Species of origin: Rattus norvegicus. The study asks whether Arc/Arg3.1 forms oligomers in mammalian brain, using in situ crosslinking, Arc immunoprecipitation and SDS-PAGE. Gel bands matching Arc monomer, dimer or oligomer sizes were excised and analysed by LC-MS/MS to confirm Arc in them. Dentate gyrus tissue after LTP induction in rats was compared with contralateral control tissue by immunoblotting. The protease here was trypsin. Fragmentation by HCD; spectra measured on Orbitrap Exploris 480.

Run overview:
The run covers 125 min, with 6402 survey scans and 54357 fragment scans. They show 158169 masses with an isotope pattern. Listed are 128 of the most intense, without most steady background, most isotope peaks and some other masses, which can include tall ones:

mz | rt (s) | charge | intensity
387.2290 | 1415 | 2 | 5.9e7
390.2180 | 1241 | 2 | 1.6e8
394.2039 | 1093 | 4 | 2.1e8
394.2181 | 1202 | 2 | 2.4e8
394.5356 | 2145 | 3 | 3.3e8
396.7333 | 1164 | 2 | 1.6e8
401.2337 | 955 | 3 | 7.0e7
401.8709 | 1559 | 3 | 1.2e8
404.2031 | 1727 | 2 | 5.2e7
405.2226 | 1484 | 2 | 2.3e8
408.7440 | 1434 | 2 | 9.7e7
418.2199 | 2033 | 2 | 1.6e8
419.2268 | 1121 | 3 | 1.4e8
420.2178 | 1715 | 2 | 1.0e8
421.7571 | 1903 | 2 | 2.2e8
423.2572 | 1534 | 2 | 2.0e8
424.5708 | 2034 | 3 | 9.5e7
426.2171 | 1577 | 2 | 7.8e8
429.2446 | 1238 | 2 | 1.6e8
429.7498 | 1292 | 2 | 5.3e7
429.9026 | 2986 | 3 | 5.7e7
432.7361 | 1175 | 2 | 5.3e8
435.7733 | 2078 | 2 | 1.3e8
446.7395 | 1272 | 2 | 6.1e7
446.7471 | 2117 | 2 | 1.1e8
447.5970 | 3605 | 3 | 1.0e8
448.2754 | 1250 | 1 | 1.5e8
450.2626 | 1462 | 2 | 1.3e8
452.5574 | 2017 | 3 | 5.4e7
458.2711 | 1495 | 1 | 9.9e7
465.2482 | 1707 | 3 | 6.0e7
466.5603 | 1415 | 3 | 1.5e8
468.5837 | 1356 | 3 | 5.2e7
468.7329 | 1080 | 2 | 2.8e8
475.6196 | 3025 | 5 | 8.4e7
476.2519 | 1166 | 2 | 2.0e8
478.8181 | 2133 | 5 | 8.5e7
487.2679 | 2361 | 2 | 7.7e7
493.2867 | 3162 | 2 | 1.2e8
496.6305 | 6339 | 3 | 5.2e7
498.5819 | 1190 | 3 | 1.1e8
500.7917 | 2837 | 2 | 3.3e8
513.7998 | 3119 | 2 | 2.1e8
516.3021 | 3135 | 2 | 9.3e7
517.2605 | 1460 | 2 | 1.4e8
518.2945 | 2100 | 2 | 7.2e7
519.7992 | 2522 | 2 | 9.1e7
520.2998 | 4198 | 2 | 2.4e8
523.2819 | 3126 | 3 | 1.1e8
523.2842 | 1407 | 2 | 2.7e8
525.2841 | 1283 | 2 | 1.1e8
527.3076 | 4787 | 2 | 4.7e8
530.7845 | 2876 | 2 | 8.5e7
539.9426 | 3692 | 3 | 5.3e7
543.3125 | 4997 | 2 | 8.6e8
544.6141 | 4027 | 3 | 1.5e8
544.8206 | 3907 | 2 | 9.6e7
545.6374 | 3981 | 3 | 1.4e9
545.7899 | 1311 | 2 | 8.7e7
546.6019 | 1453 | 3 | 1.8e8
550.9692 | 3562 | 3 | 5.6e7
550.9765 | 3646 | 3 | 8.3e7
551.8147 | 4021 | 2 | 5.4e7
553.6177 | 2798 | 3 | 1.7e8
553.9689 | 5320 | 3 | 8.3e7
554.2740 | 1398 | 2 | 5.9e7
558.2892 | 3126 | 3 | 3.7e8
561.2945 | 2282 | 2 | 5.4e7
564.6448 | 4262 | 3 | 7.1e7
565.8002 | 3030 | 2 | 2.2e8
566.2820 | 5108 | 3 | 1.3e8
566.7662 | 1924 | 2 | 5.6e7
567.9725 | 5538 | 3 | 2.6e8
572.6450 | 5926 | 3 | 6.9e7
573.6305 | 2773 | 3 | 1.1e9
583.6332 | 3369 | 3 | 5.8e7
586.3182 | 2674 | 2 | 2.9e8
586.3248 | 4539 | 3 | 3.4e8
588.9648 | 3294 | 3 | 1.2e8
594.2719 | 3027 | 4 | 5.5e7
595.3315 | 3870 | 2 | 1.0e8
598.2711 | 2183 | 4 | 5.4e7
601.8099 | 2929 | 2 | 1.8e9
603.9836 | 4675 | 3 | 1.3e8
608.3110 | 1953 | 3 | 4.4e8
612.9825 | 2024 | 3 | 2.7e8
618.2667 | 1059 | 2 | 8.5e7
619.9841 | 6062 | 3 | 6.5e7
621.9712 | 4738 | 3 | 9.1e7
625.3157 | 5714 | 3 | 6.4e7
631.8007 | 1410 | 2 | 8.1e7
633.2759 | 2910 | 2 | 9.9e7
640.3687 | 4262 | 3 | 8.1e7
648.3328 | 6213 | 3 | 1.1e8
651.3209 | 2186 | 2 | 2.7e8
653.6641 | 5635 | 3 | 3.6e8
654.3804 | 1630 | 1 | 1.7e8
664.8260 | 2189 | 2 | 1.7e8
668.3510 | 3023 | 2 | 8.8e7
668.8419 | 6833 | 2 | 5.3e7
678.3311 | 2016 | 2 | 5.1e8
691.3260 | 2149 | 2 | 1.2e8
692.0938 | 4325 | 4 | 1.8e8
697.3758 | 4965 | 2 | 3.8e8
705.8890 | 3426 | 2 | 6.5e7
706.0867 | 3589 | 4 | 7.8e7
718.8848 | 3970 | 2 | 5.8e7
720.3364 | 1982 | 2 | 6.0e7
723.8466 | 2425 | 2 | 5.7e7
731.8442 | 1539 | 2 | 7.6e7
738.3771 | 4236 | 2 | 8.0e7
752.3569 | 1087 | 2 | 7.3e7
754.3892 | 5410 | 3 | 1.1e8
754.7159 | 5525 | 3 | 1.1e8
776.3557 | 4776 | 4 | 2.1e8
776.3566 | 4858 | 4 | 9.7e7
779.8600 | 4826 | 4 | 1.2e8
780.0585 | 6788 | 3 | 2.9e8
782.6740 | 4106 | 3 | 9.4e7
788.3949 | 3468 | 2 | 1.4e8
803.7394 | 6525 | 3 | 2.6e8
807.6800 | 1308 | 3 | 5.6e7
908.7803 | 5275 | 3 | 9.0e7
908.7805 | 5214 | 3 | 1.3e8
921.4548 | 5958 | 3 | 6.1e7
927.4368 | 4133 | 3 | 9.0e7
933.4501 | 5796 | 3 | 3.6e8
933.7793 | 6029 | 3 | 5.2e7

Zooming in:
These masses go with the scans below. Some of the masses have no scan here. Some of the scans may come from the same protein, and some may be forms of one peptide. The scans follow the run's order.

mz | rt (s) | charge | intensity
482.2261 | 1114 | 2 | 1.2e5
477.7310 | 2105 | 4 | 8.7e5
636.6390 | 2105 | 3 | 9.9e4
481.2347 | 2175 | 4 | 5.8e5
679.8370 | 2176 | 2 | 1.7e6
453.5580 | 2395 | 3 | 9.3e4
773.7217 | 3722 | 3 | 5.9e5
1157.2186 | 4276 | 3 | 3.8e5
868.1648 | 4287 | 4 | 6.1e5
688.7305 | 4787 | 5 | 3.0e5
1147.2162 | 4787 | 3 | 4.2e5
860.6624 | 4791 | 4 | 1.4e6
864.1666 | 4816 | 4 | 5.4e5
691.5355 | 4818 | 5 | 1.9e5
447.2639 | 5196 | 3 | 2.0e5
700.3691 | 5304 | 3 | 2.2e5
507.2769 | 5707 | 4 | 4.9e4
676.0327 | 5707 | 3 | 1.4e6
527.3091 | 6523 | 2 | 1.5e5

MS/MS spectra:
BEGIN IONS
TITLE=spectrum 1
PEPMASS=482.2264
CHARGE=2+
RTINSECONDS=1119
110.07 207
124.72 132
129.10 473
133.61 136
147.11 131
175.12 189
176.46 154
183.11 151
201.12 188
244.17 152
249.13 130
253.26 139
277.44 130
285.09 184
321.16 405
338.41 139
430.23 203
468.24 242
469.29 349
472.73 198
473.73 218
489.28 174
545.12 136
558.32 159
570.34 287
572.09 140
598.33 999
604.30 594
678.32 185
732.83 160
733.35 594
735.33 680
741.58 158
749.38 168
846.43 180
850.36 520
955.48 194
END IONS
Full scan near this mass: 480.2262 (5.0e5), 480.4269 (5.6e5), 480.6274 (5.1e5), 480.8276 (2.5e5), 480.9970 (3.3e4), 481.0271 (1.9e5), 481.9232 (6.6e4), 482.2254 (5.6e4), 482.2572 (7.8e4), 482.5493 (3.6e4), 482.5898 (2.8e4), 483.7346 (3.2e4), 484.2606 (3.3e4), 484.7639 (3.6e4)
Peak annotations:
129.10	y1-H2O
147.11	y1
201.12	a2
321.16	y2
678.32	y5
735.33	y6
850.36	y7
Call: LDGEEVC(+71.04)K
Posterior probability: 90%

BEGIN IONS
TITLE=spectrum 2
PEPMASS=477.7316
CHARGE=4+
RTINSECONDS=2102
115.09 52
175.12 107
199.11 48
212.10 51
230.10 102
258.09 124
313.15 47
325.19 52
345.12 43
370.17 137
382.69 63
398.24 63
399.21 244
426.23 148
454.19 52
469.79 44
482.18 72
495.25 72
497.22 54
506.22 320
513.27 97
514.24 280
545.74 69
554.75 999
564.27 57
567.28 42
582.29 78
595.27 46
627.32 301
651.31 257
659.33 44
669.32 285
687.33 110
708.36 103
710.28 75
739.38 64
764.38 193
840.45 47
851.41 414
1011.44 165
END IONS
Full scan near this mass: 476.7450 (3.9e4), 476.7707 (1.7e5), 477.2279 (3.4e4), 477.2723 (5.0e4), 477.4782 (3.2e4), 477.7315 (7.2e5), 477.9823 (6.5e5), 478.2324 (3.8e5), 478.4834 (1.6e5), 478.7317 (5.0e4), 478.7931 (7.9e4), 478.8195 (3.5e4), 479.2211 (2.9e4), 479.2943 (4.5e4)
Peak annotations:
175.12	y1
199.11	b2
212.10	PN internal
230.10	PC(+57.02)-CO internal
258.09	PC(+57.02) internal
313.15	b3
325.19	PNL internal
345.12	PC(+57.02)S internal
370.17	y9+++
382.69	y6++
398.24	a4
399.21	y3
426.23	b4
482.18	PC(+57.02)SH internal
495.25	b5-H2O
506.22	y8++
513.27	b5
514.24	y4
545.74	y9-H2O++
554.75	y9++
582.29	b6-H2O
595.27	PC(+57.02)SHL internal
627.32	y5
659.33	a7
669.32	b7-H2O
687.33	b7
764.38	y6
851.41	y7
1011.44	y8
Call: TPNLSSSLPC(+57.02)SHLDSHR
Posterior probability: 98%

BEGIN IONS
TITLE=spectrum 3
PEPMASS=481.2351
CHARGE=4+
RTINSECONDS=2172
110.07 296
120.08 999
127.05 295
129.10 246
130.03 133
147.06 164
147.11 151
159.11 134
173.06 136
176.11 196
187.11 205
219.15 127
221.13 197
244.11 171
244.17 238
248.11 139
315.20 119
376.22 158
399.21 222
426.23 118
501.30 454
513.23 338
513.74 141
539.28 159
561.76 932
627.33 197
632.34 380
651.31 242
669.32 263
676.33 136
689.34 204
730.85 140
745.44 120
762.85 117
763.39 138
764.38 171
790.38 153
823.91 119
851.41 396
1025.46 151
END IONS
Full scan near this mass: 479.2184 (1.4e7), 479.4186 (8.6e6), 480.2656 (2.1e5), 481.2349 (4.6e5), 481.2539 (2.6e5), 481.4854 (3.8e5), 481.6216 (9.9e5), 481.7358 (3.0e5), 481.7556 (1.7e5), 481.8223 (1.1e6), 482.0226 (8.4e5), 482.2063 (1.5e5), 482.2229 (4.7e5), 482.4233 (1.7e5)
Peak annotations:
110.07	immonium H
399.21	y3
426.23	b4
513.23	y8++
561.76	y9++
627.33	y5
669.32	b7-H2O
764.38	y6
851.41	y7
1025.46	y8
Call: TPNLSSSLPC(+71.04)SHLDSHR
Posterior probability: 40%
Other possibilities: something unlisted (prob. 60%)

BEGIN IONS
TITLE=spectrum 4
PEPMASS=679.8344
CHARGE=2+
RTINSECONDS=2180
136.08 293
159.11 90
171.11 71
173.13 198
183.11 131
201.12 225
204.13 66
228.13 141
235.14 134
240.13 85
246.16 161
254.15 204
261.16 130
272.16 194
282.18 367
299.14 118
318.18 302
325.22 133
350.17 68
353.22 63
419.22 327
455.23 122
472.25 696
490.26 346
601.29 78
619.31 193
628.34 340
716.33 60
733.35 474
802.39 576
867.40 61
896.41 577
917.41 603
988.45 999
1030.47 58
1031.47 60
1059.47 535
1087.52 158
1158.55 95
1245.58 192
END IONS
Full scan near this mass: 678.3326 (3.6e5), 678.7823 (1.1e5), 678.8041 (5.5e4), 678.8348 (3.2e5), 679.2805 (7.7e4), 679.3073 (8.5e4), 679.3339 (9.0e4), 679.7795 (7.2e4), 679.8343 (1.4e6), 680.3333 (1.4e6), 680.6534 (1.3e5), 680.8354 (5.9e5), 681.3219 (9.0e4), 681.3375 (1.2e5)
Peak annotations: none made
Call: not identified

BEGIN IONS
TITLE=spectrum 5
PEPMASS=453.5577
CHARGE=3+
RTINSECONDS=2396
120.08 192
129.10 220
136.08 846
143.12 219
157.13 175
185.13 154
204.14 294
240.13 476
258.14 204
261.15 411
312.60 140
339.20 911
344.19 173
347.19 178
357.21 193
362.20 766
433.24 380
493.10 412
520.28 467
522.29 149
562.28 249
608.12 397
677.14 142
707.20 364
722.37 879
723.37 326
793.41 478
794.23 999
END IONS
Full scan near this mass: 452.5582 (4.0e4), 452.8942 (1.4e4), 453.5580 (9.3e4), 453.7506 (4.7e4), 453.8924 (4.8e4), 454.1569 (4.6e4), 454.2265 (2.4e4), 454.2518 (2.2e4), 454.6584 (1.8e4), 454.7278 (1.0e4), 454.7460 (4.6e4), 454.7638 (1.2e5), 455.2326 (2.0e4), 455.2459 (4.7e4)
Peak annotations:
129.10	y1-H2O
136.08	immonium Y
143.12	a1
204.14	y2
240.13	b2-H2O
258.14	b2
261.15	y3
339.20	b3-H2O
344.19	y4-H2O
357.21	b3
362.20	y4
433.24	y5
520.28	b4
562.28	y6
Call: (+57.02)-ISVYYNEATGGK
Posterior probability: 75%
Other possibilities: something unlisted (prob. 25%)

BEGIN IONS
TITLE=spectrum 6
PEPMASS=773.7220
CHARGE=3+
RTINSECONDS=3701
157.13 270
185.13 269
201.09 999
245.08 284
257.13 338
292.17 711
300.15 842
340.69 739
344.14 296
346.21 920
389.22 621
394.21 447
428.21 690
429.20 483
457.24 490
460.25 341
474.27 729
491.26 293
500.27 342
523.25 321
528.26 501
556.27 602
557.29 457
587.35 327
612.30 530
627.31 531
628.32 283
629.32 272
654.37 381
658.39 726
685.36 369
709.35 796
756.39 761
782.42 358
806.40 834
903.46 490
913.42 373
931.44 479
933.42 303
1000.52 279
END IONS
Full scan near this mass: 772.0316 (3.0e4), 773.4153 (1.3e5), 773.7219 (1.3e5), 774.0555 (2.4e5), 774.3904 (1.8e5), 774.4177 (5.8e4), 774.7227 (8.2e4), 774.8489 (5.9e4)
Peak annotations:
157.13	a2
185.13	b2
201.09	y2-H2O
292.17	PPP internal
300.15	b3
389.22	PPPP internal
394.21	PPAQ internal
429.20	b4
460.25	PPPPA internal
491.26	PPPAQ internal
500.27	a5
523.25	PPAQE internal
528.26	b5
612.30	y6
629.32	b6
709.35	y7
806.40	y8
903.46	y9
913.42	b9-H2O
931.44	b9
1000.52	y10
Call: ALDEVTSSQPPPPPPPPPPAQEA
Posterior probability: 99%

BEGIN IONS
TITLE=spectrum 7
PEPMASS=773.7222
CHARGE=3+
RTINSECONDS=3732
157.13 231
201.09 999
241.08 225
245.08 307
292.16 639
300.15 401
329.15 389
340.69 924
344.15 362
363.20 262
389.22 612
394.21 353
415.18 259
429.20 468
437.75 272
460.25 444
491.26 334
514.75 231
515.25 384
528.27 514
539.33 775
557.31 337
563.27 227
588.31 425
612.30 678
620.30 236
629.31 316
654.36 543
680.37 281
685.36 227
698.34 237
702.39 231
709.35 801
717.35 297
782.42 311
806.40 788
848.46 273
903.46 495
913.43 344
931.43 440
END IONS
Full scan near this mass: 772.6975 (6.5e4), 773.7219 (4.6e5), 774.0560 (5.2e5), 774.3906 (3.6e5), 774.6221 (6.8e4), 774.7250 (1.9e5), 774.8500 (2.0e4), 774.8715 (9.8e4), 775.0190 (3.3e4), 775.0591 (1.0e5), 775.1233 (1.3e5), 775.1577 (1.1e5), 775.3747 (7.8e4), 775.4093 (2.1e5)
Same precursor as scan 6. Shared peaks include scan 6's b4, b5, b6, b9, y6, y7, y8 and y9.
Peak annotations:
157.13	a2
201.09	y2-H2O
245.08	DE internal
292.16	PPP internal
300.15	b3
329.15	y3-H2O
344.15	DEV internal
363.20	PPPA internal
389.22	PPPP internal
394.21	PPAQ internal
429.20	b4
460.25	PPPPA internal
491.26	PPPAQ internal
515.25	y5
528.27	b5
588.31	PPPPAQ internal
612.30	y6
620.30	PPPAQE internal
629.31	b6
709.35	y7
806.40	y8
903.46	y9
913.43	b9-H2O
931.43	b9
Call: ALDEVTSSQPPPPPPPPPPAQEA
Posterior probability: 90%

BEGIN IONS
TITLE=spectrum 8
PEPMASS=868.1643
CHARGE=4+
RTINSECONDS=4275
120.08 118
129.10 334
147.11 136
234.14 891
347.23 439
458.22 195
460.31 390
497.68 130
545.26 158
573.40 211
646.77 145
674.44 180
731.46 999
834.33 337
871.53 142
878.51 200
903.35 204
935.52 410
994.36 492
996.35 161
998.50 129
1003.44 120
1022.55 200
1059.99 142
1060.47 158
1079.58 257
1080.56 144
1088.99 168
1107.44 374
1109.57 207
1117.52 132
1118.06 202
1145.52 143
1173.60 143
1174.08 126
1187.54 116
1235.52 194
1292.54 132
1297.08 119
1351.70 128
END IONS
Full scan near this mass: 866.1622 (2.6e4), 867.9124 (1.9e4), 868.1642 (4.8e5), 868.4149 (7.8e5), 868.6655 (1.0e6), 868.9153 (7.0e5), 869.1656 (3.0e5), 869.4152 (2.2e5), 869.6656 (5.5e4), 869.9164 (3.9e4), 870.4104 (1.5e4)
Peak annotations:
120.08	immonium F
129.10	y1-H2O
147.11	y1
234.14	y2
347.23	y3
458.22	b4
460.31	y4
497.68	b8++
545.26	b5
573.40	y5
646.77	b11++
674.44	y6
731.46	y7
834.33	b7
871.53	y9-CH4SO
878.51	y8
935.52	y9
994.36	b8
1003.44	b17++
1022.55	y10
1059.99	b18++
1079.58	y11
1080.56	y22-H2O++
1107.44	b9
1109.57	y23-NH3++
1118.06	y23++
1145.52	b21++
1173.60	y24-NH3++
1187.54	b22-NH3++
1235.52	b10
1292.54	b11
1351.70	y15
Call: KEAESC(+71.04)DC(+57.02)LQGFQLTHSLGGGTGSGM(+15.99)GTLLISK
Posterior probability: 75%
Other possibilities: something unlisted (prob. 25%)

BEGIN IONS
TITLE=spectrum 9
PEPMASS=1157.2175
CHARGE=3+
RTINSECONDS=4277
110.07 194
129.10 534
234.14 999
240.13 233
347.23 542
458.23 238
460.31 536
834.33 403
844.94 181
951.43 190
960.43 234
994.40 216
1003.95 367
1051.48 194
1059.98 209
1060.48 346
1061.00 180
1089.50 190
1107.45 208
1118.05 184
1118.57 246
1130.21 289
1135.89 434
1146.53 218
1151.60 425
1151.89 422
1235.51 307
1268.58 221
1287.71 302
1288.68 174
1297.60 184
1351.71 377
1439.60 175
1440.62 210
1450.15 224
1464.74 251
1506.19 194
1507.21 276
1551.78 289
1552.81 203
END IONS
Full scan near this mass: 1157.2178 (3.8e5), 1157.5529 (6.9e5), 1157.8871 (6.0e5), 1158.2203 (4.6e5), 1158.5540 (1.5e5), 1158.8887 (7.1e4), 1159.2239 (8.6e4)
Peak annotations: none made
Call: none found

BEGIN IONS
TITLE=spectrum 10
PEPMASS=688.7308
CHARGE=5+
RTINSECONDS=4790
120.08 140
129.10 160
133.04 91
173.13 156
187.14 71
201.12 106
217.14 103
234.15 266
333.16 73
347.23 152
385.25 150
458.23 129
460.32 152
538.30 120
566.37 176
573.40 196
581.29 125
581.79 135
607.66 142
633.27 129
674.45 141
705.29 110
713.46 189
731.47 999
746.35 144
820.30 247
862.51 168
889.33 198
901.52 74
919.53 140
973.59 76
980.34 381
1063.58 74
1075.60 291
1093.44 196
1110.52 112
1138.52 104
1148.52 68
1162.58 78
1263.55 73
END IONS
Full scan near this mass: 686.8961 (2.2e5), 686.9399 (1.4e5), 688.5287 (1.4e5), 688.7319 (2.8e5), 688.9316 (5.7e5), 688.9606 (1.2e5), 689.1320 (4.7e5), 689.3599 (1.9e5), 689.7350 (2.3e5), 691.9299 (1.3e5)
Peak annotations:
120.08	immonium F
129.10	y1-H2O
133.04	immonium C(cam)
173.13	SL-CO internal
201.12	SL internal
234.15	y2
333.16	QGF internal
347.23	y3
385.25	GTLL internal
458.23	b4
460.32	y4
573.40	y5
674.45	y6
705.29	b6
713.46	y7-H2O
731.47	y7
820.30	b7
862.51	y8
901.52	y9-H2O
919.53	y9
980.34	b8
1063.58	y11
1093.44	b9
1138.52	b21++
Call: KEAESC(+57.02)DC(+57.02)LQGFQLTHSLGGGTGSGMGTLLISK
Posterior probability: 90%

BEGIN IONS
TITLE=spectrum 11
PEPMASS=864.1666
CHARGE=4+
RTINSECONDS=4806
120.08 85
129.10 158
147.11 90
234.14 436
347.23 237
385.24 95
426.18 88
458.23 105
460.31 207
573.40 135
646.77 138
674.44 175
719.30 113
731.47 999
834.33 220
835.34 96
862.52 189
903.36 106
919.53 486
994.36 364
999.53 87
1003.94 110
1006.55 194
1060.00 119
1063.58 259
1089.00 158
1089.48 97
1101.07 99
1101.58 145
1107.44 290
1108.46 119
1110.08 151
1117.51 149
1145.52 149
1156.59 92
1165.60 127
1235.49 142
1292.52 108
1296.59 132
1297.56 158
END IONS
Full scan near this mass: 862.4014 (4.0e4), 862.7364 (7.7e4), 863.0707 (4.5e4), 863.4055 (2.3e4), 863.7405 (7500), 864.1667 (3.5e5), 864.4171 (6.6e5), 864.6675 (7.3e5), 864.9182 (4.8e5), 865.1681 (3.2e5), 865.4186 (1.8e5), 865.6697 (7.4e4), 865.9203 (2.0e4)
Compared with scan 10, the neutral mass is about 14.02 Da heavier. Shared peaks include that scan's y3, y4, y5, y6, y7, y8, y9 and y11. Shifted by that mass, divided by the ion's charge: scan 10's b6 to 719.30, b7 to 834.33, b8 to 994.36, b9 to 1107.44, b21++ to 1145.52.
Peak annotations:
120.08	immonium F
129.10	y1-H2O
147.11	y1
234.14	y2
347.23	y3
385.24	GTLL internal
458.23	b4
460.31	y4
573.40	y5
646.77	b11++
674.44	y6
719.30	b6
731.47	y7
834.33	b7
862.52	y8
919.53	y9
994.36	b8
999.53	y21-NH3++
1006.55	y10
1060.00	b18++
1063.58	y11
1101.07	y23-H2O++
1101.58	y23-NH3++
1107.44	b9
1110.08	y23++
1145.52	b21++
1165.60	y24-NH3++
1235.49	b10
1292.52	b11
1296.59	b25++
Call: KEAESC(+71.04)DC(+57.02)LQGFQLTHSLGGGTGSGMGTLLISK
Posterior probability: 70%
Other possibilities: something unlisted (prob. 30%)

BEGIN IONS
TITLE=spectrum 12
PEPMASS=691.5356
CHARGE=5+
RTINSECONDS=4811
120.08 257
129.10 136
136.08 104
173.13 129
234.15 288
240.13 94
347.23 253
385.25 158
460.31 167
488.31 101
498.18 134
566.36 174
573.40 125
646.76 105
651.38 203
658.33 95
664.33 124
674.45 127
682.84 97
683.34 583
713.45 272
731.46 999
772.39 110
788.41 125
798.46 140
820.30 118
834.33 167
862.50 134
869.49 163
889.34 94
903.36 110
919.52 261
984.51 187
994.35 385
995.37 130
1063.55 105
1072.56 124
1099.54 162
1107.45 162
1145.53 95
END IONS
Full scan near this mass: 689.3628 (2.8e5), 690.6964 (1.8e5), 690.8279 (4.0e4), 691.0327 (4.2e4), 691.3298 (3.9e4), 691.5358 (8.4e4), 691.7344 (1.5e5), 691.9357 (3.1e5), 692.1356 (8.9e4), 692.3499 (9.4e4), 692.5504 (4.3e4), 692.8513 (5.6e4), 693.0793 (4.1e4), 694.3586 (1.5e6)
Peak annotations: none made
Call: unassigned

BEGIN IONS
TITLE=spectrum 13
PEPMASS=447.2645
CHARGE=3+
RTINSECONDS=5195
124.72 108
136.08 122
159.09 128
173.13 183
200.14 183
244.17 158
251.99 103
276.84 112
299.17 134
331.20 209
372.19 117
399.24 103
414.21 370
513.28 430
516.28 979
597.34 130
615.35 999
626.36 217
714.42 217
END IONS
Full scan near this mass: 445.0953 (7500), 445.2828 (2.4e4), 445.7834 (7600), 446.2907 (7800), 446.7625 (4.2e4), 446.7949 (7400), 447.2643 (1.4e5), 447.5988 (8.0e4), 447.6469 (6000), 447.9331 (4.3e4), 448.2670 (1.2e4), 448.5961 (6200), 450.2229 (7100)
Peak annotations:
159.09	immonium W
200.14	a2
244.17	y2
299.17	y6-H2O++
331.20	y3
372.19	VGQS internal
399.24	LWV internal
414.21	b3
513.28	b4
516.28	y5
597.34	y6-H2O
615.35	y6
626.36	b5
714.42	y7
Call: NLWVLVVGQSPK
Posterior probability: 99%

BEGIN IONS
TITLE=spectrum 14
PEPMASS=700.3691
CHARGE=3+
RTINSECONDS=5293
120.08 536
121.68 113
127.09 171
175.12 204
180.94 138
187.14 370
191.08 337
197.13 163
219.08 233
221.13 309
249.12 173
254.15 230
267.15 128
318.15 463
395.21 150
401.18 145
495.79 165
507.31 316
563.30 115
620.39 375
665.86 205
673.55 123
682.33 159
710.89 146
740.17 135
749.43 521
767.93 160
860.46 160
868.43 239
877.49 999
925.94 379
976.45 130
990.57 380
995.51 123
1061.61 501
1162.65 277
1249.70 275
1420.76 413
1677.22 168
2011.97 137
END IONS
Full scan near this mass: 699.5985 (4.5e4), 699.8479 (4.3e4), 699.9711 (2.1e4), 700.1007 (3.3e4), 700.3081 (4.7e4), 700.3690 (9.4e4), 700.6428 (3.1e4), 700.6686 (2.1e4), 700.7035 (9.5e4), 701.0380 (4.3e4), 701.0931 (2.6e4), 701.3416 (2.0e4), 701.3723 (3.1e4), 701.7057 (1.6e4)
Peak annotations:
120.08	immonium F
175.12	y1
191.08	a2
219.08	b2
221.13	TF-CO internal
249.12	TF internal
254.15	y3++
318.15	b3
401.18	b4-H2O
495.79	y7++
507.31	y3
620.39	y4
710.89	y12++
749.43	y5
860.46	y6-NH3
877.49	y6
990.57	y7
1061.61	y8
1162.65	y9
1249.70	y10
1420.76	y12
Call: M(+15.99)AVTFIGNSTAIQELFK(+57.02)R
Posterior probability: 75%
Other possibilities: something unlisted (prob. 25%)

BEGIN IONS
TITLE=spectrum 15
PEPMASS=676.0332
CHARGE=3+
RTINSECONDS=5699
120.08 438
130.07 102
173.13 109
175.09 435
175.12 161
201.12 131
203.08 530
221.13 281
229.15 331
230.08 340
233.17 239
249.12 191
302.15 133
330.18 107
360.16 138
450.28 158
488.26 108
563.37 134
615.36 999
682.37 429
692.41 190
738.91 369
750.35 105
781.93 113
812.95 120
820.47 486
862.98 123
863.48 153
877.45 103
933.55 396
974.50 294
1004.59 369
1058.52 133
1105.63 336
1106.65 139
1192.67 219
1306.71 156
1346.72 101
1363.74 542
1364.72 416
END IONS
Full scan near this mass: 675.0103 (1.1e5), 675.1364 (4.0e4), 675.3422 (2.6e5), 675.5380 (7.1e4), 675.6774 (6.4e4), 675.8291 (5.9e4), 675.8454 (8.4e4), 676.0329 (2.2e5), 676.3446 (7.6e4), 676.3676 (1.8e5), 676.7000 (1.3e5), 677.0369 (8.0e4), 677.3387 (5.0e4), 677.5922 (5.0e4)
Peak annotations:
120.08	immonium F
173.13	VT-CO internal
175.09	a2
175.12	y1
201.12	VT internal
203.08	b2
221.13	TF-CO internal
249.12	TF internal
302.15	b3
450.28	y3
563.37	y4
682.37	y12++
692.41	y5
738.91	y13++
820.47	y6
933.55	y7
1004.59	y8
1192.67	y10
1306.71	y11
1363.74	y12
Call: MAVTFIGNSTAIQELFKR
Posterior probability: 99%

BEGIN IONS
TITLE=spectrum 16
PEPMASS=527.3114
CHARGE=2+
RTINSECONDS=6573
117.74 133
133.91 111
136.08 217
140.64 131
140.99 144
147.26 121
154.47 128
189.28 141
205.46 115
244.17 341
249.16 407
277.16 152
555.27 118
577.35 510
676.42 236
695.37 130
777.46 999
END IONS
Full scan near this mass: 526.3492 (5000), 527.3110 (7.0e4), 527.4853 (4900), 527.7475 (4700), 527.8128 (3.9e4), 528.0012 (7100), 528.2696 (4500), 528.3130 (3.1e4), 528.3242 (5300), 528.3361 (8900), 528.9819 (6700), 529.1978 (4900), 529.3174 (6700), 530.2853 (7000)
Peak annotations:
136.08	immonium Y
249.16	a2
277.16	b2
577.35	y5
676.42	y6
777.46	y7
Call: YLTVAAIFR
Posterior probability: 60%
Other possibilities: something unlisted (prob. 40%)

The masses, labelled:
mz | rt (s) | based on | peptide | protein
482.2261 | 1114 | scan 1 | LDGEEVC(+71.04)K | Dbn1
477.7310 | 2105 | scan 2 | TPNLSSSLPC(+57.02)SHLDSHR | Dbn1
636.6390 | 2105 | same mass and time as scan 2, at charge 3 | TPNLSSSLPC(+57.02)SHLDSHR | Dbn1
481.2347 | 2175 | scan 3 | TPNLSSSLPC(+71.04)SHLDSHR (only a guess) | Dbn1, if the peptide is right
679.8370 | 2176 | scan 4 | not assigned | -
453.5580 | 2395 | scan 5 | (+57.02)-ISVYYNEATGGK (uncertain) | Tubb5, if the peptide is right
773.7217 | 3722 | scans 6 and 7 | ALDEVTSSQPPPPPPPPPPAQEA | Dbn1
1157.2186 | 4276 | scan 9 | not assigned | -
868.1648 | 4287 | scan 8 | KEAESC(+71.04)DC(+57.02)LQGFQLTHSLGGGTGSGM(+15.99)GTLLISK (uncertain) | Tubb5 (or a close relative), if the peptide is right
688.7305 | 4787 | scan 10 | KEAESC(+57.02)DC(+57.02)LQGFQLTHSLGGGTGSGMGTLLISK | Tubb5 (or a close relative)
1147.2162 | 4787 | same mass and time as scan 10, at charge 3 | KEAESC(+57.02)DC(+57.02)LQGFQLTHSLGGGTGSGMGTLLISK | Tubb5 (or a close relative)
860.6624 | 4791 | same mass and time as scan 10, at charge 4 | KEAESC(+57.02)DC(+57.02)LQGFQLTHSLGGGTGSGMGTLLISK | Tubb5 (or a close relative)
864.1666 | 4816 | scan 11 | KEAESC(+71.04)DC(+57.02)LQGFQLTHSLGGGTGSGMGTLLISK (uncertain) | Tubb5 (or a close relative), if the peptide is right
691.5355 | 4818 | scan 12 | not assigned | -
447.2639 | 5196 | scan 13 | NLWVLVVGQSPK | Cpm
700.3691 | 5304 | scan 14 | M(+15.99)AVTFIGNSTAIQELFK(+57.02)R (uncertain) | Tubb5, if the peptide is right
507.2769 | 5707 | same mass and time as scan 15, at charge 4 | MAVTFIGNSTAIQELFKR | Tubb5
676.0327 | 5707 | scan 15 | MAVTFIGNSTAIQELFKR | Tubb5
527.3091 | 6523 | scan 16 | YLTVAAIFR (uncertain) | Tubb2a (or a close relative), if the peptide is right

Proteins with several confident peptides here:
- Scans 1, 2, 6 and 7: 3 peptides of Drebrin (Dbn1, Q07266). These scans cover residues 356-372, 401-423 and 430-437 of its 707 residues. Scan 3 may belong here too.
- Scans 10 and 15: 2 peptides of Tubulin beta-5 chain (Tubb5, P69897). These scans cover residues 122-154 and 363-380 of its 444 residues. 1 of the peptides could also come from a close relative. Scans 5, 8, 11 and 14 may belong here too.